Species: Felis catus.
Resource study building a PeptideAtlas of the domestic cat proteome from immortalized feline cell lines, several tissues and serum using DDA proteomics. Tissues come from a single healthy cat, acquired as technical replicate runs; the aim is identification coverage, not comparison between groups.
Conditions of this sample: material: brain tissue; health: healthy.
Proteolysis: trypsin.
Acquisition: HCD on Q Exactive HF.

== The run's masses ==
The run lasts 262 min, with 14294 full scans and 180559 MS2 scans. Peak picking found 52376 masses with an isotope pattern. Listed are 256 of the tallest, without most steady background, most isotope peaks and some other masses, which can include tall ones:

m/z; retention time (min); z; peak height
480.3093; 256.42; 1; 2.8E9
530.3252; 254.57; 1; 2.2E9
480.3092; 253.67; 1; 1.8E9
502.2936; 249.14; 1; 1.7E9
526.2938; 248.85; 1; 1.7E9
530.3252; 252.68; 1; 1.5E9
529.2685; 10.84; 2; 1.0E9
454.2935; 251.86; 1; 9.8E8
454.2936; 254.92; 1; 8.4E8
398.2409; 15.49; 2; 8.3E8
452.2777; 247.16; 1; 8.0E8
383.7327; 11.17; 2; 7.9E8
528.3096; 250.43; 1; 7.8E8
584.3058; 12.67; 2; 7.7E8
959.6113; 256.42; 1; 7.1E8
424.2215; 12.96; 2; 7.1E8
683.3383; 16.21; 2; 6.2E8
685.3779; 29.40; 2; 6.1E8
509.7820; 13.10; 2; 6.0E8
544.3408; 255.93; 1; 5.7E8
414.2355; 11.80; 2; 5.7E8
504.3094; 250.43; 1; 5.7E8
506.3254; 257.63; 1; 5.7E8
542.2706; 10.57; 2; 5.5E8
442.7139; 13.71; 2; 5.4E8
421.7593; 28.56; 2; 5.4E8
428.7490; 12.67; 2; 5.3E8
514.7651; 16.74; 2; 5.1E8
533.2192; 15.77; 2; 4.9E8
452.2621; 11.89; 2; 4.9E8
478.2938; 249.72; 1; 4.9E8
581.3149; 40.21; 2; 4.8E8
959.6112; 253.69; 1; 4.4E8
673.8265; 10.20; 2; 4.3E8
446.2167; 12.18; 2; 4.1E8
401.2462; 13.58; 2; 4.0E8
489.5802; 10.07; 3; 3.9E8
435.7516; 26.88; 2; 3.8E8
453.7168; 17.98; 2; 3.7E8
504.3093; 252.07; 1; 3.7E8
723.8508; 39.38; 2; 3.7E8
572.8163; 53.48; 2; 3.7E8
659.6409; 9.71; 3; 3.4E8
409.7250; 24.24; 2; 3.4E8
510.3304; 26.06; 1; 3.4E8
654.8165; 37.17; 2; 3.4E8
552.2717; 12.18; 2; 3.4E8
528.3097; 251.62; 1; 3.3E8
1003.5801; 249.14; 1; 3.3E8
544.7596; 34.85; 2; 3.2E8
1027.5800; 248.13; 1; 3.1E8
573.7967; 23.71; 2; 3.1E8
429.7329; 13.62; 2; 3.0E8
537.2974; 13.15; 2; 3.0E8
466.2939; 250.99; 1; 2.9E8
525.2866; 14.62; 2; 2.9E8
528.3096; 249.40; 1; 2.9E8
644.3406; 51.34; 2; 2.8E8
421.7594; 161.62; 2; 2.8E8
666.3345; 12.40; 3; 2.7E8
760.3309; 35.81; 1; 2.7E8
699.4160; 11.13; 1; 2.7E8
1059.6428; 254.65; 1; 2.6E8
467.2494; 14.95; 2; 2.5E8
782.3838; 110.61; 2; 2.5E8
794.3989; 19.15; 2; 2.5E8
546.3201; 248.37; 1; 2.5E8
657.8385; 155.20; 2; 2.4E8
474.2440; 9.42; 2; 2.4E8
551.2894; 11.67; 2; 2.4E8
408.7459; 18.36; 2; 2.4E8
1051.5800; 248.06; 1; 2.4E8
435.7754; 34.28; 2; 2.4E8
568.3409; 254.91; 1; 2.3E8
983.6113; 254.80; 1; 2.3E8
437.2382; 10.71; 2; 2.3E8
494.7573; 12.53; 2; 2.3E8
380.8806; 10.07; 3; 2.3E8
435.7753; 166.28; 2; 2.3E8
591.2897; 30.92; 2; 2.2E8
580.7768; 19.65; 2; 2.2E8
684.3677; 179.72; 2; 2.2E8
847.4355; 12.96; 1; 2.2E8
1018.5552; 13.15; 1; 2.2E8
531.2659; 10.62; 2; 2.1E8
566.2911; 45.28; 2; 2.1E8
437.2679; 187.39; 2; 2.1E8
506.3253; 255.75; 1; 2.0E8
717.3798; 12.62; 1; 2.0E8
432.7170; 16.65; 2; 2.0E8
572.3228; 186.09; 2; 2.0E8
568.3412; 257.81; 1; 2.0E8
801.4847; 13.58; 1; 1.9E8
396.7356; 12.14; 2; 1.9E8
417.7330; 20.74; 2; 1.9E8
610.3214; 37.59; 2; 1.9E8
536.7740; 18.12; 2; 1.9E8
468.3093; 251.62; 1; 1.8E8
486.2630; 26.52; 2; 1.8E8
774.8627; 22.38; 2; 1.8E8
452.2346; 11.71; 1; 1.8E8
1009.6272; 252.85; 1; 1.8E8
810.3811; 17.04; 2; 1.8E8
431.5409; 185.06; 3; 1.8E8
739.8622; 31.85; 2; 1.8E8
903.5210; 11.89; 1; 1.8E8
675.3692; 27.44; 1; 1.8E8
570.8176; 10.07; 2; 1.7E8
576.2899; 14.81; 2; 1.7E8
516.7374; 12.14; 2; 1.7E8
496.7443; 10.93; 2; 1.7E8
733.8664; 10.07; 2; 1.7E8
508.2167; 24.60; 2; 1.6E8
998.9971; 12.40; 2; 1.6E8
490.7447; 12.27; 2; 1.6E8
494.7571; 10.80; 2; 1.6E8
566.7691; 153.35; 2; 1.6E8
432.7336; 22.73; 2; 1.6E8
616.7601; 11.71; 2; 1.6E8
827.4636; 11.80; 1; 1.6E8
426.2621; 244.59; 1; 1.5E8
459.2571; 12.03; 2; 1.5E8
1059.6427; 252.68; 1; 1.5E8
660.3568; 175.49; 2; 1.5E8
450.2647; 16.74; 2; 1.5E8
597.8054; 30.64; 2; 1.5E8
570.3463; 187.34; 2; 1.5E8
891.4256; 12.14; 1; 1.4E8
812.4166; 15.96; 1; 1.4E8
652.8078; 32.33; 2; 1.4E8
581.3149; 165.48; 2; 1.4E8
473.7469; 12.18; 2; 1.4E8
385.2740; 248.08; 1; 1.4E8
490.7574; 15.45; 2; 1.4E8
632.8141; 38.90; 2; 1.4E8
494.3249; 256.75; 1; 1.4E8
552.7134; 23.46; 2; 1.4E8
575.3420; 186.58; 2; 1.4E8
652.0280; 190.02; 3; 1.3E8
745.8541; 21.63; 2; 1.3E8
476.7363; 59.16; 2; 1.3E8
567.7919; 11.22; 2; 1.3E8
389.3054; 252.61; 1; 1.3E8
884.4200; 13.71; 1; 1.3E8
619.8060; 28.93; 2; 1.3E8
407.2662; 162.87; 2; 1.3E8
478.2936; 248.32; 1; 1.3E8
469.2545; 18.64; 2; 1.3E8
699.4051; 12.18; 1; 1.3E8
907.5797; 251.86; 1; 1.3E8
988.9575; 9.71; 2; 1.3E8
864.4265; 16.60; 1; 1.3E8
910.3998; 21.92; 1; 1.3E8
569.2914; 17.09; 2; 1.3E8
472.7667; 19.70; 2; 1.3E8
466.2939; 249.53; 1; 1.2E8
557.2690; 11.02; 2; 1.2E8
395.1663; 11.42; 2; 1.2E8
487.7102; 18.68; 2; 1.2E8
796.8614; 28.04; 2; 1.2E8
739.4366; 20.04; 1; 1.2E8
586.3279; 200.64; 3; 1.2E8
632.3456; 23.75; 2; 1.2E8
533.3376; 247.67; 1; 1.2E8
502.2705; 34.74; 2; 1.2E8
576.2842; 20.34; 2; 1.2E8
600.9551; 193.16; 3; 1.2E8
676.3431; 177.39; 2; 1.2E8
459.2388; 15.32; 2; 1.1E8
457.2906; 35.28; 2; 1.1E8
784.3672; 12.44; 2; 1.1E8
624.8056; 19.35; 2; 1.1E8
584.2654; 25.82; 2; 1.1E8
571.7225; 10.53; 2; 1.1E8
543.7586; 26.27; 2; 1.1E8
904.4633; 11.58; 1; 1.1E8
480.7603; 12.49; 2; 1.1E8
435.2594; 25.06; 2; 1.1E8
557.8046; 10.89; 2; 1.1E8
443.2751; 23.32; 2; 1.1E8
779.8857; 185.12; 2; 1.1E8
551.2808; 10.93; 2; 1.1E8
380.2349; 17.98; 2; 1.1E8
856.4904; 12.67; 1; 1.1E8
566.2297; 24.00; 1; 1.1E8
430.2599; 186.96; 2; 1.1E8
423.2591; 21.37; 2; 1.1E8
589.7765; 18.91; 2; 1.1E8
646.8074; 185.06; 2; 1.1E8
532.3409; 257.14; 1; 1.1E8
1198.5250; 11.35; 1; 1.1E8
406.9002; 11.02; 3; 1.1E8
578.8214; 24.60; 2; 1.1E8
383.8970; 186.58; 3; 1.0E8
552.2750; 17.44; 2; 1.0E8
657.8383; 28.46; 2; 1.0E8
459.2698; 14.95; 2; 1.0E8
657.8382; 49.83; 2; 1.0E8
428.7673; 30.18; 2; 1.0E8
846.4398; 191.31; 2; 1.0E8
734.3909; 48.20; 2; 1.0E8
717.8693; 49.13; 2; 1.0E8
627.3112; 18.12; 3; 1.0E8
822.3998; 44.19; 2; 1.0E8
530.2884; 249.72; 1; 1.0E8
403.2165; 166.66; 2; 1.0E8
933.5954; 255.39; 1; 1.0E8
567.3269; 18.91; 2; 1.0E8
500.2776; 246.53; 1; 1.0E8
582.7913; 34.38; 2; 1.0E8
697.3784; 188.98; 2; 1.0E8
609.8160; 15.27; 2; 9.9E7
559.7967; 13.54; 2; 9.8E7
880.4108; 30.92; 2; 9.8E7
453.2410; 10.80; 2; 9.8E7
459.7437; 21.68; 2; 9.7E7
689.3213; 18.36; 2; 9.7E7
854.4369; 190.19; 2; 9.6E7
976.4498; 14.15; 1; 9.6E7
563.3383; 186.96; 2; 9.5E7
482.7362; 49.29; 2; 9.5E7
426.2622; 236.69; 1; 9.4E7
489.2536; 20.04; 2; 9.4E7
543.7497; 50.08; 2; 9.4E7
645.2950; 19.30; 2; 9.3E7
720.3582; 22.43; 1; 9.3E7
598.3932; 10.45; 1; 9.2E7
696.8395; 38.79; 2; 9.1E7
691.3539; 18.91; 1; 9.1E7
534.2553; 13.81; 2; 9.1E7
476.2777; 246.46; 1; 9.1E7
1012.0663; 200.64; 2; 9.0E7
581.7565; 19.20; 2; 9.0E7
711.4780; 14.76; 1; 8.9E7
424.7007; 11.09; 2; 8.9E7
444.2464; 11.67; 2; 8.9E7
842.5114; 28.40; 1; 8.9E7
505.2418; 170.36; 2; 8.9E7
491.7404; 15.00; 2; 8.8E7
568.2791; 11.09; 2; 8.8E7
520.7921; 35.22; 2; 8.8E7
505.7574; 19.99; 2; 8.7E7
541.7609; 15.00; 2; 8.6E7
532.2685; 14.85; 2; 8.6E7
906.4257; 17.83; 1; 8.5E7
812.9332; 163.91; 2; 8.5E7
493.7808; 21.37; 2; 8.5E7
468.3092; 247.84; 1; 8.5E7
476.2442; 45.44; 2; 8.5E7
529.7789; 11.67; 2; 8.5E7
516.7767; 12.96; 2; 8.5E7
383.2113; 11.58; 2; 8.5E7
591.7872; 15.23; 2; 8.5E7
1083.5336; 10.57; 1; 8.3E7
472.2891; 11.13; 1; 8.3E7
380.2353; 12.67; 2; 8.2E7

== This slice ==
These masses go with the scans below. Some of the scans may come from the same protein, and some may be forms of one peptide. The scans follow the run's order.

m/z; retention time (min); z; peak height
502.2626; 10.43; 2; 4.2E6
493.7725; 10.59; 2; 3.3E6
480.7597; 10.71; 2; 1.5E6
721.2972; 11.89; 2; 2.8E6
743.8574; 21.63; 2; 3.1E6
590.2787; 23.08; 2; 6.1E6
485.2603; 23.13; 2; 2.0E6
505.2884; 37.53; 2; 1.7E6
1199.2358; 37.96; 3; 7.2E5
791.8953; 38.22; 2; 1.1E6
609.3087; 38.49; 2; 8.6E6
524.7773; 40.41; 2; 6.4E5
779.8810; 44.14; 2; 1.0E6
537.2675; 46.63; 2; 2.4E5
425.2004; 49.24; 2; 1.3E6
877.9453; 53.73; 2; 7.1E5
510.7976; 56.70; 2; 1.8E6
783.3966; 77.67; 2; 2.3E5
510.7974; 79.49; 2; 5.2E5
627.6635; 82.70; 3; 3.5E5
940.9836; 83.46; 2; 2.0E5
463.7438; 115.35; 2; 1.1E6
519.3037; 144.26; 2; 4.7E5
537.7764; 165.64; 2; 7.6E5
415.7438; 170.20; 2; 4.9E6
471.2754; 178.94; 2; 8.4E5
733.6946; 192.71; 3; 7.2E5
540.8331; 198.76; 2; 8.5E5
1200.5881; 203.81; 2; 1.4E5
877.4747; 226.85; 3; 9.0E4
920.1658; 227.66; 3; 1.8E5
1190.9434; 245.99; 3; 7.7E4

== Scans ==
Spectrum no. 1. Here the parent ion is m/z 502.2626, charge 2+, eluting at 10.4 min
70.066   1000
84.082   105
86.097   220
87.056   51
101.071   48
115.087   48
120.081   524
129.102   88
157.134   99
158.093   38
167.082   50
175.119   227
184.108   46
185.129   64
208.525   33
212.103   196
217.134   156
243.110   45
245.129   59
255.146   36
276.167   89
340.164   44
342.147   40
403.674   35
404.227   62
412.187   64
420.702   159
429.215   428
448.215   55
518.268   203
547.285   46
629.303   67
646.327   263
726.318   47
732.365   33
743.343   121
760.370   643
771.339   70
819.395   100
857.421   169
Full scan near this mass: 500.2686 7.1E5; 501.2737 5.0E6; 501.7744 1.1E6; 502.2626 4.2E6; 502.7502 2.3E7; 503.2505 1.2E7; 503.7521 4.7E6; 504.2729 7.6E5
Sequences that fit:
1. LASGQVTGDR (confidence 99%)
Protein: Laminin subunit alpha 5 (LAMA5, A0ABI7WF80)
Fragment matches: 86.097 = imm(L/I); 101.071 = imm(Q); 157.134 = a(2); 158.093 = y(1)-NH3; 175.119 = y(1); 185.129 = b(2); 448.215 = y(4); 547.285 = y(5); 732.365 = y(7); 819.395 = y(8)

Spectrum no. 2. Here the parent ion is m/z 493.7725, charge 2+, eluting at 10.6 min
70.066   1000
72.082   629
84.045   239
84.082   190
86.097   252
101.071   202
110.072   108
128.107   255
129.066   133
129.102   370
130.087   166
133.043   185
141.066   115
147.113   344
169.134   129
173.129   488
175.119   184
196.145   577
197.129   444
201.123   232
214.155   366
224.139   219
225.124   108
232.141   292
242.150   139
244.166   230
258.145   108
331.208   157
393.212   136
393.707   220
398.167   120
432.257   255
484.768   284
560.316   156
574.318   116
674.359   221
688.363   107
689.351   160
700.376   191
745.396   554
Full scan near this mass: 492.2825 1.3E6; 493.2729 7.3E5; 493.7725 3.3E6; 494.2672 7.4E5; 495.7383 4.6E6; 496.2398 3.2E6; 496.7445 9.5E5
Sequences that fit:
1. QLANQTVGR (confidence 99%)
Protein: Rho GTPase activating protein 44 (ARHGAP44, A0ABI7ZZM8)
Fragment matches: 72.082 = imm(V); 84.045 = imm(Q-NH3); 86.097 = imm(L/I); 101.071 = a(1); 175.119 = y(1); 214.155 = a(2); 224.139 = b(2)-H2O; 225.124 = b(2)-NH3; 232.141 = y(2); 242.150 = b(2); 258.145 = int TVG; 331.208 = y(3); 432.257 = y(4); 484.768 = precursor-H2O++; 560.316 = y(5); 674.359 = y(6); 745.396 = y(7)

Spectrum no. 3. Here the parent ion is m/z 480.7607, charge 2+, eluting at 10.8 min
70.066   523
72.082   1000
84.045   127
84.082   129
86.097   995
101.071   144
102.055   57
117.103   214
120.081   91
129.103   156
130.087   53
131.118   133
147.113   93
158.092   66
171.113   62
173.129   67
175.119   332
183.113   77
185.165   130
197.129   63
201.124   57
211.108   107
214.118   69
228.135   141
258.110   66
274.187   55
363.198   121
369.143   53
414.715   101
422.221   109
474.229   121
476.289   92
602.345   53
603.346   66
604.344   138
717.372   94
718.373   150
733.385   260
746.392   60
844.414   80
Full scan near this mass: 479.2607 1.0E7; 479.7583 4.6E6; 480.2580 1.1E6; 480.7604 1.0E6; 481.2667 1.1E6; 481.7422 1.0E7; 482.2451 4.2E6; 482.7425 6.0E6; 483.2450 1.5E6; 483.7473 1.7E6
Sequences that fit:
1. VQEQLTSR (confidence 99%)
Protein: Laminin subunit alpha 5 (LAMA5, A0ABI7WF80)
Fragment matches: 72.082 = imm(V); 84.045 = imm(E-H2O); 86.097 = imm(L/I); 101.071 = imm(Q); 102.055 = imm(E); 158.092 = y(1)-NH3; 175.119 = y(1); 211.108 = b(2)-NH3; 228.135 = b(2); 258.110 = int QE; 363.198 = y(3); 422.221 = y(7)-H2O++; 476.289 = y(4); 604.344 = y(5); 733.385 = y(6); 844.414 = y(7)-NH3

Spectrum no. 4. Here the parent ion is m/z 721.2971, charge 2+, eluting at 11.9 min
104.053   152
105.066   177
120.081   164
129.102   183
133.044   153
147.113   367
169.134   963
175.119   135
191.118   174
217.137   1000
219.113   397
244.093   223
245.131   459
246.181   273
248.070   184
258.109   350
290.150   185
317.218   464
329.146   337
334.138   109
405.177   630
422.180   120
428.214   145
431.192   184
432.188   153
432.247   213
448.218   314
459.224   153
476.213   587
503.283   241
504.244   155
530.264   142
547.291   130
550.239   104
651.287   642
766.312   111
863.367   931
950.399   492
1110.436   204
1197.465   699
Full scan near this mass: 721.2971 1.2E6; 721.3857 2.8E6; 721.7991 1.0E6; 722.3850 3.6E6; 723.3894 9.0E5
Sequences that fit:
1. IMSC(+57.02)SPDTQC(+57.02)SR (confidence 99%)
Protein: UBC core domain-containing protein (UBE2O, A0ABI7XMN2)
Fragment matches: 104.053 = imm(M); 133.044 = imm(C(cam)); 175.119 = y(1); 217.137 = a(2); 245.131 = b(2); 248.070 = int SC(+57.02); 422.180 = y(3); 432.188 = y(7)++; 550.239 = y(4); 651.287 = y(5); 766.312 = y(6); 863.367 = y(7); 950.399 = y(8); 1110.436 = y(9); 1197.465 = y(10)

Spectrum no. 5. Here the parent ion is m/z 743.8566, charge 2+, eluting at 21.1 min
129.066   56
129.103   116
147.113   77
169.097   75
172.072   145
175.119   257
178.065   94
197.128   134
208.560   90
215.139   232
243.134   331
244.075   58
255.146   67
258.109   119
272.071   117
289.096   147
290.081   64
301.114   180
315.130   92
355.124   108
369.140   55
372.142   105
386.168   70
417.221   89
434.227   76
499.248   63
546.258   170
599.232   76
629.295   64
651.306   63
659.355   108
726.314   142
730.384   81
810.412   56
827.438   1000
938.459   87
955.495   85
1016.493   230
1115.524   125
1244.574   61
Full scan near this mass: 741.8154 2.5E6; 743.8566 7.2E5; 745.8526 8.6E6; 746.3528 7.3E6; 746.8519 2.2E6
Sequences that fit:
1. LEEC(+57.02)QPAIENQR (confidence 99%)
Protein: Rho GTPase activating protein 23 (ARHGAP23, A0ABI7YFL9)
Fragment matches: 169.097 = int PA; 175.119 = y(1); 215.139 = a(2); 243.134 = b(2); 272.071 = int EC(+57.02)-H2O; 289.096 = int C(+57.02)Q; 290.081 = int EC(+57.02); 417.221 = y(3); 546.258 = y(4); 659.355 = y(5); 730.384 = y(6); 810.412 = y(7)-NH3; 827.438 = y(7); 938.459 = y(8)-NH3; 955.495 = y(8); 1115.524 = y(9); 1244.574 = y(10)

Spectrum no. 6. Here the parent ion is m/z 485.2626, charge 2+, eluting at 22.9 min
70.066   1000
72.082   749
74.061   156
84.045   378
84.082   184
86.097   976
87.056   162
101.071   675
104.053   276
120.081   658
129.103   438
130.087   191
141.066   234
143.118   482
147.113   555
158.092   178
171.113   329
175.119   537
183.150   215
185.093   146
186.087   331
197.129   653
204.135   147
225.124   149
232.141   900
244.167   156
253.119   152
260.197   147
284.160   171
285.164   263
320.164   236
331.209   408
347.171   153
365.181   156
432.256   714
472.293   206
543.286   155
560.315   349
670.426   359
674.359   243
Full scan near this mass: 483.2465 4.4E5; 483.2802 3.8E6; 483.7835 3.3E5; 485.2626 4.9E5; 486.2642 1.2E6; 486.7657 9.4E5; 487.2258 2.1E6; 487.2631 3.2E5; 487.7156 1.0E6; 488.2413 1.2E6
Compared with scan 2, this peptide measures about 17.02 Da lighter. Recurring here: scan 2's y(1), y(2), y(3), y(4), y(5) and y(6). Moved by the same mass: scan 2's b(2) to 225.124.
Sequences that fit:
1. (-17.03)-QLANQTVGR (confidence 99%)
Protein: Rho GTPase activating protein 44 (ARHGAP44, A0ABI7ZZM8)
Fragment matches: 72.082 = imm(V); 74.061 = imm(T); 84.045 = a(1); 86.097 = imm(L/I); 87.056 = imm(N); 101.071 = imm(Q); 158.092 = y(1)-NH3; 175.119 = y(1); 186.087 = int AN; 197.129 = a(2); 225.124 = b(2); 232.141 = y(2); 331.209 = y(3); 432.256 = y(4); 543.286 = y(5)-NH3; 560.315 = y(5); 674.359 = y(6)

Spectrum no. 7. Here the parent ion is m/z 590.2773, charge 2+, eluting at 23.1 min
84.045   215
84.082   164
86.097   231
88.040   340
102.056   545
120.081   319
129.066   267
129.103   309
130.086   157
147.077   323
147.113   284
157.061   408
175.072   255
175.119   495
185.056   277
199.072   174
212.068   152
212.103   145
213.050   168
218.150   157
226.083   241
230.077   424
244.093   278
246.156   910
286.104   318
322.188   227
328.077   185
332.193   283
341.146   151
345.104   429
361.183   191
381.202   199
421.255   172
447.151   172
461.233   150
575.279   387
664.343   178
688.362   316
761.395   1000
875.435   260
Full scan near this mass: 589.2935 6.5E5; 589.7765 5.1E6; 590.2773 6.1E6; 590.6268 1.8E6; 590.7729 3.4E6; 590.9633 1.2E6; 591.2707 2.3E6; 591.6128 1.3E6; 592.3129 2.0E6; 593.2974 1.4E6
Sequences that fit:
1. DNDFLNEGQK (confidence 45%)
2. DNDFINEGQK (confidence 45%)
Mass alone cannot separate the I and L versions.
Protein: Phosphatidylinositol 5-phosphate 4-kinase type-2 alpha (PIP4K2A, A0ABI7Y9Z0)
Fragment matches for the leading candidate: 84.045 = imm(E-H2O); 84.082 = imm(K-NH3); 86.097 = imm(L/I); 88.040 = a(1); 102.056 = imm(E); 120.081 = imm(F); 129.103 = y(1)-H2O; 130.086 = y(1)-NH3; 147.113 = y(1); 212.068 = b(2)-H2O; 213.050 = b(2)-NH3; 230.077 = b(2); 328.077 = b(3)-NH3; 332.193 = y(3); 345.104 = b(3); 461.233 = y(4); 575.279 = y(5); 688.362 = y(6)
Probable co-eluting peptide: SSENPNEVFR (2+, m/z 589.78): 175.072 = b(2); 175.119 = y(1); 322.188 = y(2); 421.255 = y(3); 664.343 = y(5); 761.395 = y(6); 875.435 = y(7)

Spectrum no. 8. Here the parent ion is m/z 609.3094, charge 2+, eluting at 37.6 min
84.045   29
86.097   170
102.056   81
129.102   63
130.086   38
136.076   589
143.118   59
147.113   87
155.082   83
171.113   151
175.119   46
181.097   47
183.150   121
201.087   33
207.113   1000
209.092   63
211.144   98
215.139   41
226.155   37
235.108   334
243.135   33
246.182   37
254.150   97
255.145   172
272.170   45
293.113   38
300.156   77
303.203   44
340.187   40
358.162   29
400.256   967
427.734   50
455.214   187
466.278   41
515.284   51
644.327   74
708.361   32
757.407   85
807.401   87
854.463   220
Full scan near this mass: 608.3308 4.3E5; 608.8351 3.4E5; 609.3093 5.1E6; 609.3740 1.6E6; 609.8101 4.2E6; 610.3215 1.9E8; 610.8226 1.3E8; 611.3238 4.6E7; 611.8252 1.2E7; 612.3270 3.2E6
Sequences that fit:
1. AYEPLEDPGVK (confidence 99%)
Protein: Transaldolase (TALDO1, A0ABI7W701)
Fragment matches: 84.045 = imm(E-H2O); 86.097 = imm(L/I); 102.056 = imm(E); 129.102 = y(1)-H2O; 130.086 = y(1)-NH3; 136.076 = imm(Y); 147.113 = y(1); 155.082 = int PG; 183.150 = int PL-CO; 207.113 = a(2); 211.144 = int PL; 215.139 = int LE-CO; 235.108 = b(2); 243.135 = int LE; 246.182 = y(2); 254.150 = int PGV; 293.113 = int YE; 303.203 = y(3); 340.187 = int EPL; 358.162 = int LED; 400.256 = y(4); 427.734 = y(8)++; 455.214 = int PLED; 515.284 = y(5); 644.327 = y(6); 757.407 = y(7); 854.463 = y(8)

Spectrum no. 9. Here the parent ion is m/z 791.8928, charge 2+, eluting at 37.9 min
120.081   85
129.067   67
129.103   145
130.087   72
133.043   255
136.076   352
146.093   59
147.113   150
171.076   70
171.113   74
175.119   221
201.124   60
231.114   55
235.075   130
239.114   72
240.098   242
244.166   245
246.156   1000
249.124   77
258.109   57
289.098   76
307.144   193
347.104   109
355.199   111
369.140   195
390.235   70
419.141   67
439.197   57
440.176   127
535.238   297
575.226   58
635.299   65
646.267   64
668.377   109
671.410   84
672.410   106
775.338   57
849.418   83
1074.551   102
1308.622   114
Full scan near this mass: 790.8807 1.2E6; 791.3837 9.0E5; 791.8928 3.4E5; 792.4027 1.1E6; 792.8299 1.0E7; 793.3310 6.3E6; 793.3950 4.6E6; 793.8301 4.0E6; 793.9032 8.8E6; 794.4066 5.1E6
Sequences that fit:
1. QQEALQEQAALEPK (confidence 60%)
Protein: CDK5 regulatory subunit associated protein 3 (CDK5RAP3, A0ABI8AJ81), if the peptide is right
Fragment matches: 129.103 = y(1)-H2O; 130.087 = y(1)-NH3; 147.113 = y(1); 239.114 = b(2)-H2O; 240.098 = b(2)-NH3; 244.166 = y(2); 355.199 = y(3)-H2O; 369.140 = b(3)-NH3; 439.197 = b(4)-H2O; 440.176 = b(4)-NH3

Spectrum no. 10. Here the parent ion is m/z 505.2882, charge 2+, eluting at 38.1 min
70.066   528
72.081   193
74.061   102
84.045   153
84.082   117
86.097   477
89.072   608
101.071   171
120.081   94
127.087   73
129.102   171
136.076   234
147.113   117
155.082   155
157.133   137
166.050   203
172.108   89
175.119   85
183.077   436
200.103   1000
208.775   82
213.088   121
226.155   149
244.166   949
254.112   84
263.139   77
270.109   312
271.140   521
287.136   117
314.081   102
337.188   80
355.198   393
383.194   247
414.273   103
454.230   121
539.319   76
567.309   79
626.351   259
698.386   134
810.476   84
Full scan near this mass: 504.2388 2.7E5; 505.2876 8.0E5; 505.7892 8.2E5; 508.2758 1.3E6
Sequences that fit:
1. AQALPN(+0.98)GIPK (confidence 98%)
Protein: UBC core domain-containing protein (UBE2O, A0ABI7XMN2)
Fragment matches: 70.066 = imm(P); 84.045 = imm(Q-NH3); 84.082 = imm(K-NH3); 86.097 = imm(L/I); 101.071 = imm(Q); 129.102 = y(1)-H2O; 147.113 = y(1); 172.108 = a(2); 183.077 = b(2)-NH3; 200.103 = b(2); 213.088 = int PN(+0.98); 226.155 = y(2)-H2O; 244.166 = y(2); 254.112 = b(3)-NH3; 270.109 = int PN(+0.98)G; 271.140 = b(3); 383.194 = int LPN(+0.98)G; 414.273 = y(4); 626.351 = y(6); 810.476 = y(8)

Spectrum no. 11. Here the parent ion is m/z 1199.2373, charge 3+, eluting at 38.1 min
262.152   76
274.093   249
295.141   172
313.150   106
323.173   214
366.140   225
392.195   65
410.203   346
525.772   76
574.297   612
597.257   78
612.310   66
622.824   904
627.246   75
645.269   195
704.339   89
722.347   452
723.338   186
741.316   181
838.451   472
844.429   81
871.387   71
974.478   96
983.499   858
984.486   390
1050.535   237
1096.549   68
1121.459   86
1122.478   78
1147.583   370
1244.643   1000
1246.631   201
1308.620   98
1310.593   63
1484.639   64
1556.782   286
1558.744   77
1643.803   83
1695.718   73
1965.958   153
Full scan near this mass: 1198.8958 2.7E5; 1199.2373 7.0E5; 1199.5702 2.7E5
Sequences that fit:
1. GSPGSSQGTPC(+57.02)TGTQPGAPPGASPSQPPPDQSPHTLR via the M+2 peak (confidence 60%)
Protein: Rho GTPase activating protein 44 (ARHGAP44, A0ABI7ZZM8), if the peptide is right
Fragment matches: 295.141 = int PSQ-H2O; 313.150 = int PSQ; 323.173 = int QPP; 410.203 = int PSQP; 525.772 = y(9)++; 574.297 = y(10)++; 622.824 = y(11)++; 645.269 = int PC(+57.02)TGTQ; 741.316 = b(9)-H2O; 838.451 = y(7); 974.478 = y(19)-H2O++; 983.499 = y(19)++; 1050.535 = y(9); 1147.583 = y(10); 1244.643 = y(11); 1556.782 = y(14); 1643.803 = y(15); 1965.958 = y(19)

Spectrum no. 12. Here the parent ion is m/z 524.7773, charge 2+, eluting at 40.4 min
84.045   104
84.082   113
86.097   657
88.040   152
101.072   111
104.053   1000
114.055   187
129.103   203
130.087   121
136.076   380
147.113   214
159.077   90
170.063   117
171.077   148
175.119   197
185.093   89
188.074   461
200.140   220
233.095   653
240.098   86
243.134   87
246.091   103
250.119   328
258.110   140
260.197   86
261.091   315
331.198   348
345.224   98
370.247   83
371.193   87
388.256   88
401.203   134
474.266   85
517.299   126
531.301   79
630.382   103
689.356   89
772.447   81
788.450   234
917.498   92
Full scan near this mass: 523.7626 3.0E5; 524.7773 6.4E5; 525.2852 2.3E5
Sequences that fit:
1. MESALEQLK (confidence 99%)
Protein: Transaldolase (TALDO1, A0ABI7W701)
Fragment matches: 84.045 = imm(E-H2O); 84.082 = imm(K-NH3); 86.097 = imm(L/I); 101.072 = imm(Q); 104.053 = imm(M); 129.103 = y(1)-H2O; 130.087 = y(1)-NH3; 147.113 = y(1); 159.077 = int SA; 233.095 = a(2); 240.098 = int EQ-H2O; 243.134 = int LE; 258.110 = int EQ; 260.197 = y(2); 261.091 = b(2); 370.247 = y(3)-H2O; 371.193 = int LEQ; 388.256 = y(3); 401.203 = int ESAL; 517.299 = y(4); 630.382 = y(5); 788.450 = y(7); 917.498 = y(8)

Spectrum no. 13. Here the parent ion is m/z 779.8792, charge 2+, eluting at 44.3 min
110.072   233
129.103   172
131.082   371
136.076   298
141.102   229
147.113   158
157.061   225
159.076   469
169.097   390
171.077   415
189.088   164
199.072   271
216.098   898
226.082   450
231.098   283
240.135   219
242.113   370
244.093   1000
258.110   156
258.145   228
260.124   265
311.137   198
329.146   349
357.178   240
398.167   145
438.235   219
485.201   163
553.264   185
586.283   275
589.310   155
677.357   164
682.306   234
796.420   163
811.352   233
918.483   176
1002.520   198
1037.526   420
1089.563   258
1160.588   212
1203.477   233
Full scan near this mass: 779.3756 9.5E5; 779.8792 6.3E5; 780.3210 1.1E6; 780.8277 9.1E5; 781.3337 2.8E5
Sequences that fit:
1. TEPAASSQAAVEELR (confidence 90%)
Protein: SH3 domain-containing protein (SH3KBP1, A0ABI7VY05)
Fragment matches: 231.098 = b(2); 1002.520 = y(9); 1089.563 = y(10); 1160.588 = y(11)
Probable co-eluting peptide: NEIDNYEEDYQK (2+, m/z 780.33): 147.113 = y(1); 244.093 = b(2); 357.178 = b(3); 438.235 = y(3); 553.264 = y(4); 682.306 = y(5); 811.352 = y(6); 1203.477 = y(9)

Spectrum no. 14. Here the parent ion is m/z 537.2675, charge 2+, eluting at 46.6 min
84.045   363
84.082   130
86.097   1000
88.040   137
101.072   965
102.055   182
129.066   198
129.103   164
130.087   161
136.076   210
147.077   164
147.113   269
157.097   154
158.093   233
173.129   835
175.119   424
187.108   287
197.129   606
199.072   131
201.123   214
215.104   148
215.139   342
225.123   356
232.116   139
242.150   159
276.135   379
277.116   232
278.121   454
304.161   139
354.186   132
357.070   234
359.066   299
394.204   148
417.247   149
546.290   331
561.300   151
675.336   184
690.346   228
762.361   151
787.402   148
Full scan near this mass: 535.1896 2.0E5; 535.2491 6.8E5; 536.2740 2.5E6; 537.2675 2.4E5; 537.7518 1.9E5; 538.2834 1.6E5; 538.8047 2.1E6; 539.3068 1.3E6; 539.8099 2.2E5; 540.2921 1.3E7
Sequences that fit:
1. (-17.03)-QLSSEELER (confidence 99%)
Protein: isoleucine--tRNA ligase (IARS1, A0ABI7X2A0)
Fragment matches: 84.045 = a(1); 86.097 = imm(L/I); 101.072 = imm(Q); 102.055 = imm(E); 158.093 = y(1)-NH3; 175.119 = y(1); 197.129 = a(2); 225.123 = b(2); 304.161 = y(2); 417.247 = y(3); 546.290 = y(4); 675.336 = y(5); 762.361 = y(6)

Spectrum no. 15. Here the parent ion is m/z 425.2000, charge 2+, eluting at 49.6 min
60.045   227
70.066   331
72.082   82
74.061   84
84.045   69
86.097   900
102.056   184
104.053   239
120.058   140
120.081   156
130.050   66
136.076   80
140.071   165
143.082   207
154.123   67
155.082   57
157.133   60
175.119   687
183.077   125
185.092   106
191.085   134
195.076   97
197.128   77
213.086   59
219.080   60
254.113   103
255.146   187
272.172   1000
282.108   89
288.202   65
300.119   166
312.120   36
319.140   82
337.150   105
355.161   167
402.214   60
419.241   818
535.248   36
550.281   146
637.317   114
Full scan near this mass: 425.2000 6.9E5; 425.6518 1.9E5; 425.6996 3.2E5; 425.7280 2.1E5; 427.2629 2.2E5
Sequences that fit:
1. (-17.03)-QTSMFPR (confidence 99%)
Protein: Aspartate--tRNA ligase, cytoplasmic (DARS1, A0ABI7YHC1)
Fragment matches: 60.045 = imm(S); 70.066 = imm(P); 74.061 = imm(T); 84.045 = a(1); 104.053 = imm(M); 120.081 = imm(F); 175.119 = y(1); 185.092 = a(2); 191.085 = int SM-CO; 195.076 = b(2)-H2O; 213.086 = b(2); 219.080 = int SM; 255.146 = y(2)-NH3; 272.172 = y(2); 282.108 = b(3)-H2O; 300.119 = b(3); 402.214 = y(3)-NH3; 419.241 = y(3); 550.281 = y(4); 637.317 = y(5)

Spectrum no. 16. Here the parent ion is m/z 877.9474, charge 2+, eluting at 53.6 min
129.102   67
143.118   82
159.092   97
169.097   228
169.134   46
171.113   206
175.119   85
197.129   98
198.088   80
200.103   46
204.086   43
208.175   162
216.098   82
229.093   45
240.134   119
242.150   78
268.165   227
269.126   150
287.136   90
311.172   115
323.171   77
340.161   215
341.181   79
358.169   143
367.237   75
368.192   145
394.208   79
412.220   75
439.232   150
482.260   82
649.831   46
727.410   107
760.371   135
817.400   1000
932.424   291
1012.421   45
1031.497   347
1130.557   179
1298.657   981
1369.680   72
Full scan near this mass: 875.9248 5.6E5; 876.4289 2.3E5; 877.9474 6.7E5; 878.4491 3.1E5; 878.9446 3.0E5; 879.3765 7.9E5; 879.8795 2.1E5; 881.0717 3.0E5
Sequences that fit:
1. VAAGSAPAVVDGPGSALC(+57.02)R (confidence 99%)
Protein: isoleucine--tRNA ligase (IARS1, A0ABI7X2A0)
Fragment matches: 143.118 = a(2); 169.097 = int AP; 171.113 = b(2); 175.119 = y(1); 198.088 = int AGS-H2O; 200.103 = int AAG; 216.098 = int AGS; 240.134 = int APA; 242.150 = b(3); 268.165 = int PAV; 287.136 = int AAGS; 367.237 = int PAVV; 368.192 = b(5)-H2O; 439.232 = b(6)-H2O; 482.260 = int PAVVD; 649.831 = y(13)++; 760.371 = y(7); 817.400 = y(8); 932.424 = y(9); 1031.497 = y(10); 1130.557 = y(11); 1298.657 = y(13); 1369.680 = y(14)

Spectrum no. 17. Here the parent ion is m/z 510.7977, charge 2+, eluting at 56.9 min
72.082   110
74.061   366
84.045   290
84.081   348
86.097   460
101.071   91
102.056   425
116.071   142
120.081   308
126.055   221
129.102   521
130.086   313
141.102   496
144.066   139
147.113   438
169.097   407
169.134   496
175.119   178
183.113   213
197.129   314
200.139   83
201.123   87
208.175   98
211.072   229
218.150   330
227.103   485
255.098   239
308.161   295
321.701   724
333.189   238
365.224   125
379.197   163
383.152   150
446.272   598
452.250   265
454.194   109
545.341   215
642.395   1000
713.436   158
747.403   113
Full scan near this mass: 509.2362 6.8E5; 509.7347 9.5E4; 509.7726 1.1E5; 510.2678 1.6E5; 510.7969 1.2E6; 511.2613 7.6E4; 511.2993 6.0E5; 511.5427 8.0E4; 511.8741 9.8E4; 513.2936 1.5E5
Sequences that fit:
1. (-17.03)-QVPAPVISAR (confidence 99%)
Protein: WDR72-like alpha-solenoid domain-containing protein (WDR7, A0ABI7YEN9)
Fragment matches: 72.082 = imm(V); 84.045 = a(1); 86.097 = imm(L/I); 101.071 = imm(Q); 175.119 = y(1); 183.113 = a(2); 308.161 = b(3); 321.701 = y(6)++; 333.189 = y(3); 379.197 = b(4); 446.272 = y(4); 545.341 = y(5); 642.395 = y(6); 713.436 = y(7)

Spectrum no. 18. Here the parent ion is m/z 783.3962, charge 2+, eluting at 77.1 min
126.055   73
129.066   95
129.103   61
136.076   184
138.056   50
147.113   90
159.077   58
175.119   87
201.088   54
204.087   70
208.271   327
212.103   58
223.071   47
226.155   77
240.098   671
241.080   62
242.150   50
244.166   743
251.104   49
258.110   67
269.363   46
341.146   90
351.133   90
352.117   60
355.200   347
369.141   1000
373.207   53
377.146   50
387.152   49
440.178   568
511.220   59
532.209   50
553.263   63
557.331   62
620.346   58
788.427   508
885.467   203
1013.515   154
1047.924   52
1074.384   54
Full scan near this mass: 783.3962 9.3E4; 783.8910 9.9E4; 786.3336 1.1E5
Sequences that fit:
1. (-17.03)-QQEALQEQAALEPK (confidence 99%)
Protein: CDK5 regulatory subunit associated protein 3 (CDK5RAP3, A0ABI8AJ81)
Fragment matches: 129.103 = y(1)-H2O; 147.113 = y(1); 201.088 = int EA; 212.103 = a(2); 223.071 = b(2)-NH3; 226.155 = y(2)-H2O; 240.098 = b(2); 242.150 = int LQ; 244.166 = y(2); 258.110 = int QE; 341.146 = a(3); 351.133 = b(3)-H2O; 352.117 = b(3)-NH3; 355.200 = y(3)-H2O; 369.141 = b(3); 373.207 = y(3); 440.178 = b(4); 553.263 = b(5); 557.331 = y(5); 885.467 = y(8); 1013.515 = y(9)

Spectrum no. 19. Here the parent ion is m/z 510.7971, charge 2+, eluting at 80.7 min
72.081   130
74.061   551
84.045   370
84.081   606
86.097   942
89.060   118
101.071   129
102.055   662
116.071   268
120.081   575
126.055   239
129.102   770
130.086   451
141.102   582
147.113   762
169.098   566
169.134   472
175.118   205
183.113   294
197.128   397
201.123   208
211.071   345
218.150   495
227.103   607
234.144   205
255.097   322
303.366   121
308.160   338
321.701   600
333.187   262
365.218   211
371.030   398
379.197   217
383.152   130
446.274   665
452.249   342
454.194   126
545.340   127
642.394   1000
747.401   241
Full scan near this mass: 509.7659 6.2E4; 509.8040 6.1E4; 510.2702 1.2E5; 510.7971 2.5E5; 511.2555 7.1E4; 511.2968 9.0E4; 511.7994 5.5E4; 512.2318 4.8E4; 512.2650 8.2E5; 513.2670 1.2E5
Same precursor as scan 17, but 24 min later. Shared peaks include scan 17's b(3), b(4), y(1), y(3), y(4), y(5), y(6) and y(6)++.
Sequences that fit:
1. (-17.03)-QVPAPVISAR (confidence 99%)
Protein: WDR72-like alpha-solenoid domain-containing protein (WDR7, A0ABI7YEN9)
Fragment matches: 72.081 = imm(V); 84.045 = a(1); 86.097 = imm(L/I); 101.071 = imm(Q); 175.118 = y(1); 183.113 = a(2); 308.160 = b(3); 321.701 = y(6)++; 333.187 = y(3); 365.218 = int VPAP; 379.197 = b(4); 446.274 = y(4); 545.340 = y(5); 642.394 = y(6)

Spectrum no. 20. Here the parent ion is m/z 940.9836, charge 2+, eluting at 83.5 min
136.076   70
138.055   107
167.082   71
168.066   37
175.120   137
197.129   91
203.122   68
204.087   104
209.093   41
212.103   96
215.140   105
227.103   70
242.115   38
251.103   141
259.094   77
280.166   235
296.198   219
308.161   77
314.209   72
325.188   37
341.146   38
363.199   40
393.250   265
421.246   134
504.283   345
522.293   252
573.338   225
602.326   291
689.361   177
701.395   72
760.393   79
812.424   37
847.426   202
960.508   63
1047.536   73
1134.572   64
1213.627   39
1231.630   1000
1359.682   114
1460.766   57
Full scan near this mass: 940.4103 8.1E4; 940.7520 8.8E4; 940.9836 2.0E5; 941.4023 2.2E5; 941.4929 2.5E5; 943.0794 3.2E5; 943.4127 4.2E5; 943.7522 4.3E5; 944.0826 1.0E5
Sequences that fit:
1. (-17.03)-QPVLTQPSSLSASPGTTAR (confidence 99%)
Protein: Ig lambda variable (A0A291NHB4)
Fragment matches: 175.120 = y(1); 197.129 = int PV; 209.093 = b(2); 215.140 = int LT; 242.115 = int SPG; 280.166 = a(3); 296.198 = int VLT-H2O; 308.161 = b(3); 314.209 = int VLT; 393.250 = a(4); 421.246 = b(4); 504.283 = b(5)-H2O; 522.293 = b(5); 602.326 = y(6); 689.361 = y(7); 760.393 = y(8); 847.426 = y(9); 960.508 = y(10); 1047.536 = y(11); 1134.572 = y(12); 1213.627 = y(13)-H2O; 1231.630 = y(13); 1359.682 = y(14)

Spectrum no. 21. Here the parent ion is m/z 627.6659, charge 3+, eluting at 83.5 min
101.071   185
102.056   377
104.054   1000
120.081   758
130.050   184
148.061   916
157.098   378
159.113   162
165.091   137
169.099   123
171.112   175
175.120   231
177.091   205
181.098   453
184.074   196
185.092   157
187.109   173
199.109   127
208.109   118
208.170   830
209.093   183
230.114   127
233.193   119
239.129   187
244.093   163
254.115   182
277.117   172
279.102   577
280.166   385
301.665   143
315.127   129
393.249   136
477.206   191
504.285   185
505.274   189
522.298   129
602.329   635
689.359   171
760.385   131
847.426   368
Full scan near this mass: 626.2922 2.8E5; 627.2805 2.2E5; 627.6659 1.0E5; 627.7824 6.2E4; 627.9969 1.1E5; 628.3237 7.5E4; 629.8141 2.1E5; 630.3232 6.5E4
Same neutral mass as scan 20, in a different charge state and at about the same time. Shared peaks include that scan's b(2), b(5), y(1), y(6), y(7), y(8) and y(9).
Sequences that fit:
1. (-17.03)-QPVLTQPSSLSASPGTTAR (confidence 90%)
Protein: Ig lambda variable (A0A291NHB4)
Fragment matches: 101.071 = imm(Q); 175.120 = y(1); 181.098 = a(2); 209.093 = b(2); 280.166 = a(3); 301.665 = y(6)++; 504.285 = b(5)-H2O; 505.274 = y(5); 522.298 = b(5); 602.329 = y(6); 689.359 = y(7); 760.385 = y(8); 847.426 = y(9)

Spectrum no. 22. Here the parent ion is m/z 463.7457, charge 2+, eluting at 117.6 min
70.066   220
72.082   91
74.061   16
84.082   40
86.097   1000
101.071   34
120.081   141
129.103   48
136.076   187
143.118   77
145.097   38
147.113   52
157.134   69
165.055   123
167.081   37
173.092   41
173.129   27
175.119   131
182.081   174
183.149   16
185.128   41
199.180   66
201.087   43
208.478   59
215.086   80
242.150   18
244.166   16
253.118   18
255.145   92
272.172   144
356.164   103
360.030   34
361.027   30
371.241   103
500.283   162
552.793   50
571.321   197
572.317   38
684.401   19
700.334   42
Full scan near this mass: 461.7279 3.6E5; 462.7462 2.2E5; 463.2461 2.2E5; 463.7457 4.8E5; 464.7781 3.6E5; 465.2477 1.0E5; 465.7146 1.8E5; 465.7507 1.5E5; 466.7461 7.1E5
Sequences that fit:
1. C(+39.99)VLAEVPR (confidence 75%)
Protein: Copine 6 (CPNE6, A0ABI7ZWY1), if the peptide is right
Fragment matches: 70.066 = imm(P); 72.082 = imm(V); 86.097 = imm(L/I); 157.134 = int LA-CO; 173.092 = int AE-CO; 175.119 = y(1); 185.128 = int LA; 201.087 = int AE; 215.086 = a(2); 255.145 = y(2)-NH3; 272.172 = y(2); 356.164 = b(3); 371.241 = y(3); 500.283 = y(4); 571.321 = y(5); 684.401 = y(6)

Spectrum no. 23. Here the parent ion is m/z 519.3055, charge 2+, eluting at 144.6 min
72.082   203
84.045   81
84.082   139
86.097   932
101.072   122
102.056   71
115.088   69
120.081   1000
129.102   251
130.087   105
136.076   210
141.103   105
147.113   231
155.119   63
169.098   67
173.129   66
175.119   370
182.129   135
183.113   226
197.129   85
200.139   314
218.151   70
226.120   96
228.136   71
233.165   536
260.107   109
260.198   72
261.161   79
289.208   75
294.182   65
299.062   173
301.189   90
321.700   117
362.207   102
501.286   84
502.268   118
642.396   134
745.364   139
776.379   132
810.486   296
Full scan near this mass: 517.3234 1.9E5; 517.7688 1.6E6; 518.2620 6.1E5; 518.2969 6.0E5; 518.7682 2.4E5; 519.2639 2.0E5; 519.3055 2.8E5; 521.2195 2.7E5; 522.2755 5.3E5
Relative to scan 17, the neutral mass is about 17.02 Da heavier. Recurring here: that scan's y(1), y(6) and y(6)++.
Sequences that fit:
1. QVPAPVISAR (confidence 85%)
Protein: WDR72-like alpha-solenoid domain-containing protein (WDR7, A0ABI7YEN9)
Fragment matches: 72.082 = imm(V); 84.045 = imm(Q-NH3); 86.097 = imm(L/I); 101.072 = a(1); 175.119 = y(1); 200.139 = a(2); 228.136 = b(2); 321.700 = y(6)++; 642.396 = y(6); 810.486 = y(8)

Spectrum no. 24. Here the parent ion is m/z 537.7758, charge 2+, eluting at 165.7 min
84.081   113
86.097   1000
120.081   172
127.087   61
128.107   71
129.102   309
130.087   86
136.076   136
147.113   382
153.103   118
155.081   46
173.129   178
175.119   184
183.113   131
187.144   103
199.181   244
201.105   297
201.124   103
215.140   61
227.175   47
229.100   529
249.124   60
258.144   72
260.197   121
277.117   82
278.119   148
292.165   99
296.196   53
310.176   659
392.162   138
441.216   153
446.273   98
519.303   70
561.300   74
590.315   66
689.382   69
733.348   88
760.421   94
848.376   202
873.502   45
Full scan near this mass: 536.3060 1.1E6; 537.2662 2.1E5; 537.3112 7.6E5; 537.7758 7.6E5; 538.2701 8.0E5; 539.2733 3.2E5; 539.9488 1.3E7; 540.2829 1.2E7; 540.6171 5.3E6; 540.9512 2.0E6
Sequences that fit:
1. LLDGDDGTLR (confidence 99%)
Protein: Copine 6 (CPNE6, A0ABI7ZWY1)
Fragment matches: 86.097 = imm(L/I); 175.119 = y(1); 199.181 = a(2); 227.175 = b(2); 446.273 = y(4); 561.300 = y(5); 733.348 = y(7); 848.376 = y(8)

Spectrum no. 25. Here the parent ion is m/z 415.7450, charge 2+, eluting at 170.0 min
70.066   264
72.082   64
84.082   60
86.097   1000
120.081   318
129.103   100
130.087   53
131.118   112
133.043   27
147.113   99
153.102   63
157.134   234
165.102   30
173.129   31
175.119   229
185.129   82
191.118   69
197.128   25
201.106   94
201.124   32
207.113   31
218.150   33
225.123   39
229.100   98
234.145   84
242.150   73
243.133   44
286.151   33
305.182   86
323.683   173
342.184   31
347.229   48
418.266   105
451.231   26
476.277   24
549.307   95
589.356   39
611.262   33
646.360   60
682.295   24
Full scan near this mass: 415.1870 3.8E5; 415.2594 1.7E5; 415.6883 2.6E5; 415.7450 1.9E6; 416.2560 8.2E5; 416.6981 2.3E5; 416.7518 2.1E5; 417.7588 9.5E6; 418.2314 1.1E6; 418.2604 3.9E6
Sequences that fit:
1. LAPMLSAK (confidence 99%)
Protein: Transaldolase (TALDO1, A0ABI7W701)
Fragment matches: 70.066 = imm(P); 84.082 = imm(K-NH3); 86.097 = imm(L/I); 129.103 = y(1)-H2O; 130.087 = y(1)-NH3; 147.113 = y(1); 157.134 = a(2); 185.129 = b(2); 201.106 = int PM-CO; 201.124 = y(2)-NH3; 218.150 = y(2); 229.100 = int PM; 305.182 = y(3); 323.683 = y(6)++; 342.184 = int PML; 418.266 = y(4); 549.307 = y(5); 646.360 = y(6)

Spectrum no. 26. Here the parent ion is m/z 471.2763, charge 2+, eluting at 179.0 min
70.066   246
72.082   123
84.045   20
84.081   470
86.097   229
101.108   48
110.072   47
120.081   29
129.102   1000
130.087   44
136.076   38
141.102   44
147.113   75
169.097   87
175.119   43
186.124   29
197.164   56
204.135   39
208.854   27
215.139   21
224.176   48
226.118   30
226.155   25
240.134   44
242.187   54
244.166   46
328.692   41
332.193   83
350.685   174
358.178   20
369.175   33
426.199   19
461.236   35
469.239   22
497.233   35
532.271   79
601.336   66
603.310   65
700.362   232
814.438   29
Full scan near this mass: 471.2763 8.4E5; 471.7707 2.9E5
Sequences that fit:
1. KLPAAEGAGK (confidence 99%)
Protein: WDR72-like alpha-solenoid domain-containing protein (WDR7, A0ABI7YEN9)
Fragment matches: 70.066 = imm(P); 84.045 = imm(E-H2O); 84.081 = imm(K-NH3); 86.097 = imm(L/I); 101.108 = a(1); 129.102 = y(1)-H2O; 130.087 = y(1)-NH3; 147.113 = y(1); 186.124 = y(2)-H2O; 204.135 = y(2); 224.176 = b(2)-H2O; 240.134 = int PAA; 242.187 = b(2); 332.193 = y(4); 350.685 = y(8)++; 369.175 = int PAAE; 426.199 = int PAAEG; 461.236 = y(5); 497.233 = int PAAEGA; 532.271 = y(6); 603.310 = y(7); 700.362 = y(8)

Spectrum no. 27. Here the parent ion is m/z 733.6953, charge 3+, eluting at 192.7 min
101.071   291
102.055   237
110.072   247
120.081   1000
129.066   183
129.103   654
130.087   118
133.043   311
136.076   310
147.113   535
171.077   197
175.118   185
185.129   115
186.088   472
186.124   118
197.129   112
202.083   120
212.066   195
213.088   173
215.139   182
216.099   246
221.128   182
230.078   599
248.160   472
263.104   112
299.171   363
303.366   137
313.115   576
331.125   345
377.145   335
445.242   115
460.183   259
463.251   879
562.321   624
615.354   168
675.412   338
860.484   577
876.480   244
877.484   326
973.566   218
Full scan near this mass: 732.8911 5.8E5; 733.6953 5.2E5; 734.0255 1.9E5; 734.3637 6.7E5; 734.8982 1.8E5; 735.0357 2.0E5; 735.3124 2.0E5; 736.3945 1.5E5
Sequences that fit:
1. NDTFLGSTEC(+57.02)TLGQIVSQTK (confidence 90%)
Protein: Copine 6 (CPNE6, A0ABI7ZWY1)
Fragment matches: 101.071 = imm(Q); 102.055 = imm(E); 120.081 = imm(F); 129.103 = y(1)-H2O; 130.087 = y(1)-NH3; 133.043 = imm(C(cam)); 147.113 = y(1); 186.088 = int GQ; 197.129 = int TL-H2O; 202.083 = a(2); 212.066 = b(2)-H2O; 215.139 = int TL; 216.099 = int SQ; 230.078 = b(2); 248.160 = y(2); 299.171 = int LGQ; 313.115 = b(3)-H2O; 331.125 = b(3); 445.242 = y(4)-H2O; 460.183 = b(4)-H2O; 463.251 = y(4); 562.321 = y(5); 675.412 = y(6); 860.484 = y(8); 973.566 = y(9)

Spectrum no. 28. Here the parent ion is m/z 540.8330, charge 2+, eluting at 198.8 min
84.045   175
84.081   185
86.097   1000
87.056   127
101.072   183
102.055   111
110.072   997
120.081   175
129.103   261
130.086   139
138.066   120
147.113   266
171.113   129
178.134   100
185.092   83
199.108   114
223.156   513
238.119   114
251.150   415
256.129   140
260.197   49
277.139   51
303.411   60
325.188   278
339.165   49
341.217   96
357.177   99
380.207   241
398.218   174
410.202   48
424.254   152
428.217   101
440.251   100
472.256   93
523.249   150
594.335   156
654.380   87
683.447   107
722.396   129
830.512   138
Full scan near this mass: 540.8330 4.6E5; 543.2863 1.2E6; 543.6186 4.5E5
Sequences that fit:
1. HLFPVQVIK (confidence 99%)
Protein: WDR72-like alpha-solenoid domain-containing protein (WDR7, A0ABI7YEN9)
Fragment matches: 84.045 = imm(Q-NH3); 84.081 = imm(K-NH3); 86.097 = imm(L/I); 101.072 = imm(Q); 110.072 = imm(H); 120.081 = imm(F); 129.103 = y(1)-H2O; 130.086 = y(1)-NH3; 147.113 = y(1); 223.156 = a(2); 251.150 = b(2); 260.197 = y(2); 325.188 = int PVQ; 341.217 = int QVI; 380.207 = b(3)-H2O; 398.218 = b(3); 424.254 = int PVQV; 472.256 = int FPVQ; 594.335 = b(5); 683.447 = y(6); 722.396 = b(6); 830.512 = y(7)

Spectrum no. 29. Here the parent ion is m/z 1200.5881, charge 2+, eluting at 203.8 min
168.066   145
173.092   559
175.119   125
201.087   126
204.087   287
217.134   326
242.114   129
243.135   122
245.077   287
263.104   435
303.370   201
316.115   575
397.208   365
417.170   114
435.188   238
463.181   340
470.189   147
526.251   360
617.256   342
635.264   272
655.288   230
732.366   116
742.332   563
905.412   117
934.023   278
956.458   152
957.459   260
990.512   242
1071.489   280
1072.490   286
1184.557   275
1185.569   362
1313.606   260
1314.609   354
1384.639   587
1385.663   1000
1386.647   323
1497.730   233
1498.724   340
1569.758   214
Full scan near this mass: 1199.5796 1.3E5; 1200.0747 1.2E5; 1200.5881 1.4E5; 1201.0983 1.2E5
Sequences that fit:
1. LAKAAFDDAIAELDTLSEESYK (confidence 90%)
Protein: 14-3-3 domain-containing protein (YWHAE, A0ABI8AMK1)
Fragment matches: 397.208 = y(3); 526.251 = y(4); 655.288 = y(5); 742.332 = y(6); 956.458 = y(8); 1071.489 = y(9); 1072.490 = y(9) M+1; 1184.557 = y(10); 1185.569 = y(10) M+1; 1313.606 = y(11); 1314.609 = y(11) M+1; 1384.639 = y(12); 1497.730 = y(13); 1498.724 = y(13) M+1

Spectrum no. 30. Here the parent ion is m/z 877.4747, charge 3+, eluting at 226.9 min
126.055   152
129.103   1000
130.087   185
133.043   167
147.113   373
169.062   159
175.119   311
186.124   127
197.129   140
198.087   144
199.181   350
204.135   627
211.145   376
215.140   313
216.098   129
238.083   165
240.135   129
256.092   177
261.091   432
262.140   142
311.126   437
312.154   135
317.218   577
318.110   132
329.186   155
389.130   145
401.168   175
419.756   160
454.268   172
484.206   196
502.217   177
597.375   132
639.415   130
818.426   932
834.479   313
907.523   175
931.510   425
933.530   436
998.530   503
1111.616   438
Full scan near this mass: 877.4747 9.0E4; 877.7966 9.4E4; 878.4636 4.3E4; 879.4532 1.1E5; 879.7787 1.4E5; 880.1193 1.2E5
Sequences that fit:
1. LPLTTLAQC(+57.02)LMEGSAILGDDTLLGK (confidence 90%)
Protein: Rho GTPase activating protein 44 (ARHGAP44, A0ABI7ZZM8)
Fragment matches: 129.103 = y(1)-H2O; 130.087 = y(1)-NH3; 133.043 = imm(C(cam)); 147.113 = y(1); 186.124 = y(2)-H2O; 198.087 = int GSA-H2O; 204.135 = y(2); 211.145 = b(2); 216.098 = int GSA; 317.218 = y(3); 318.110 = int MEG; 389.130 = int GDDT; 401.168 = int LGDD; 639.415 = b(6); 818.426 = y(8); 931.510 = y(9); 998.530 = b(9); 1111.616 = b(10)

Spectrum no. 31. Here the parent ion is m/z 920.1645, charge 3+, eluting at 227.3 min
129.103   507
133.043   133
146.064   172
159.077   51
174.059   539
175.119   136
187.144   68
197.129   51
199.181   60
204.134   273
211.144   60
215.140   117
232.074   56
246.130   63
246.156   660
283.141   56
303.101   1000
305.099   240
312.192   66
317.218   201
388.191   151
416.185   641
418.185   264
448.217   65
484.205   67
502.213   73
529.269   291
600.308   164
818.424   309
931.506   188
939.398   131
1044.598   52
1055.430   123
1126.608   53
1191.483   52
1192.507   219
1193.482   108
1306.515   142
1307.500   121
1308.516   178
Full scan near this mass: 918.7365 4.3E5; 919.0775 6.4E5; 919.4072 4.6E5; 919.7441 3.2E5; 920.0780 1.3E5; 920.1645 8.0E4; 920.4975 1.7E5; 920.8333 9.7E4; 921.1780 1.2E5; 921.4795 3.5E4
Against scan 30, this peptide measures about 128.07 Da heavier. Recurring here: that scan's y(2), y(3), y(8) and y(9).
Sequences that fit:
1. KLPLTTLAQC(+57.02)LMEGSAILGDDTLLGK (confidence 60%)
Protein: Rho GTPase activating protein 44 (ARHGAP44, A0ABI7ZZM8), if the peptide is right
Fragment matches: 129.103 = y(1)-H2O; 133.043 = imm(C(cam)); 204.134 = y(2); 317.218 = y(3); 818.424 = y(8); 931.506 = y(9); 1044.598 = y(10)

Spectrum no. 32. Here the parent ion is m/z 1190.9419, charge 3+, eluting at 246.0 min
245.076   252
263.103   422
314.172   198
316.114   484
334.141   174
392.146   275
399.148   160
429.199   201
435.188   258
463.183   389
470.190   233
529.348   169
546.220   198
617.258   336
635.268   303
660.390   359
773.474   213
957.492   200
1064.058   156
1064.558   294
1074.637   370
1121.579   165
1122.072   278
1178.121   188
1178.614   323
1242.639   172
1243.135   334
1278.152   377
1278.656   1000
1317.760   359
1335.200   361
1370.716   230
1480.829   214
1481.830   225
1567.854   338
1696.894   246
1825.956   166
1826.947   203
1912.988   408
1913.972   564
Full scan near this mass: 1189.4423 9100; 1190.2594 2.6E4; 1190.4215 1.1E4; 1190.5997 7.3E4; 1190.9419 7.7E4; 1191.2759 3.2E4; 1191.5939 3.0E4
Relative to scan 29, the neutral mass is about 1170.64 Da heavier. Shifted by that mass: scan 29's y(3) to 1567.854 (y(13) here), y(4) to 1696.894 (y(14) here), y(5) to 1825.956 (y(15) here), y(6) to 1912.988 (y(16) here).
Sequences that fit:
1. LAKAAFDDAIAELDTLSEESYKDSTLIMQLLR (confidence 90%)
Protein: 14-3-3 domain-containing protein (YWHAE, A0ABI8AMK1)
Fragment matches: 314.172 = int IAE; 334.141 = int AFD; 429.199 = int AELD; 529.348 = y(4); 660.390 = y(5); 773.474 = y(6); 1064.058 = y(18)++; 1064.558 = y(18)++ M+1; 1074.637 = y(9); 1121.579 = y(19)++; 1122.072 = y(19)++ M+1; 1178.121 = y(20)++; 1178.614 = y(20)++ M+1; 1242.639 = y(21)++; 1243.135 = y(21)++ M+1; 1278.152 = y(22)++; 1278.656 = y(22)++ M+1; 1317.760 = y(11); 1480.829 = y(12); 1481.830 = y(12) M+1; 1567.854 = y(13); 1696.894 = y(14); 1825.956 = y(15); 1826.947 = y(15) M+1; 1912.988 = y(16)

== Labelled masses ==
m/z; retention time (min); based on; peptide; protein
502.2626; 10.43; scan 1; LASGQVTGDR; LAMA5
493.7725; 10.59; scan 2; QLANQTVGR; ARHGAP44
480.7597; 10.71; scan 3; VQEQLTSR; LAMA5
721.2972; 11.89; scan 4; IMSC(+57.02)SPDTQC(+57.02)SR; UBE2O
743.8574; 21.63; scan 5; LEEC(+57.02)QPAIENQR; ARHGAP23
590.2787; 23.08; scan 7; DNDFLNEGQK (I or L uncertain); PIP4K2A
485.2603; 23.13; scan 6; (-17.03)-QLANQTVGR; ARHGAP44
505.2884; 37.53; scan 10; AQALPN(+0.98)GIPK; UBE2O
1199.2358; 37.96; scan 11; GSPGSSQGTPC(+57.02)TGTQPGAPPGASPSQPPPDQSPHTLR via the M+2 peak (uncertain); ARHGAP44, if the peptide is right
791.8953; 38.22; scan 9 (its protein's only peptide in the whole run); QQEALQEQAALEPK (uncertain); CDK5RAP3, if the peptide is right (rests on one peptide)
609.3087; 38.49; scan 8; AYEPLEDPGVK; TALDO1
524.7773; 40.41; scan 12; MESALEQLK; TALDO1
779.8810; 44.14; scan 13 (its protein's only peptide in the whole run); TEPAASSQAAVEELR; SH3KBP1 (rests on one peptide)
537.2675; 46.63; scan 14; (-17.03)-QLSSEELER; IARS1
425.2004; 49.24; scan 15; (-17.03)-QTSMFPR; DARS1
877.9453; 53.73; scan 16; VAAGSAPAVVDGPGSALC(+57.02)R; IARS1
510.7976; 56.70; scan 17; (-17.03)-QVPAPVISAR; WDR7
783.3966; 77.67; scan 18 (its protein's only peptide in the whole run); (-17.03)-QQEALQEQAALEPK; CDK5RAP3 (rests on one peptide)
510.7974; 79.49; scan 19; (-17.03)-QVPAPVISAR; WDR7
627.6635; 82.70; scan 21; (-17.03)-QPVLTQPSSLSASPGTTAR; Ig lambda variable (A0A291NHB4)
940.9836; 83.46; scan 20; (-17.03)-QPVLTQPSSLSASPGTTAR; Ig lambda variable (A0A291NHB4)
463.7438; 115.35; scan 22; C(+39.99)VLAEVPR (uncertain); CPNE6, if the peptide is right
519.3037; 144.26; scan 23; QVPAPVISAR; WDR7
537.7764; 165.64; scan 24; LLDGDDGTLR; CPNE6
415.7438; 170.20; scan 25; LAPMLSAK; TALDO1
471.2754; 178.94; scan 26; KLPAAEGAGK; WDR7
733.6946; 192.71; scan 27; NDTFLGSTEC(+57.02)TLGQIVSQTK; CPNE6
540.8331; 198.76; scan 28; HLFPVQVIK; WDR7
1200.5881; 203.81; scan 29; LAKAAFDDAIAELDTLSEESYK; YWHAE
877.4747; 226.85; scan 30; LPLTTLAQC(+57.02)LMEGSAILGDDTLLGK; ARHGAP44
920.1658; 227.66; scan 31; KLPLTTLAQC(+57.02)LMEGSAILGDDTLLGK (uncertain); ARHGAP44, if the peptide is right
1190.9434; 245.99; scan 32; LAKAAFDDAIAELDTLSEESYKDSTLIMQLLR; YWHAE

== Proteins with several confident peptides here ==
- Scans 1 and 3: 2 peptides of Laminin subunit alpha 5 (LAMA5, A0ABI7WF80). These scans cover residues 2349-2356 and 2768-2777 of its 3813 residues.
- Scans 2, 6 and 30: 2 peptides of Rho GTPase activating protein 44 (ARHGAP44, A0ABI7ZZM8). These scans cover residues 10-18 and 69-93 of its 858 residues. Scans 11 and 31 may belong here too.
- Scans 4 and 10: 2 peptides of UBC core domain-containing protein (UBE2O, A0ABI7XMN2). These scans cover residues 374-385 and 1133-1142 of its 1270 residues.
- Scans 8, 12 and 25: 3 peptides of Transaldolase (TALDO1, A0ABI7W701). These scans cover residues 11-19, 232-242 and 297-304 of its 364 residues.
- Scans 14 and 16: 2 peptides of isoleucine--tRNA ligase (IARS1, A0ABI7X2A0). These scans cover residues 958-966 and 1194-1212 of its 1302 residues.
- Scans 17, 19, 23, 26 and 28: 3 peptides of WDR72-like alpha-solenoid domain-containing protein (WDR7, A0ABI7YEN9). These scans cover residues 559-567, 868-877 and 949-958 of its 1490 residues.
- Scans 24 and 27: 2 peptides of Copine 6 (CPNE6, A0ABI7ZWY1). These scans cover residues 103-122 and 481-490 of its 557 residues. Scan 22 may belong here too.
- Scans 29 and 32: 2 peptides of 14-3-3 domain-containing protein (YWHAE, A0ABI8AMK1). These scans cover residues 194-225 of its 240 residues.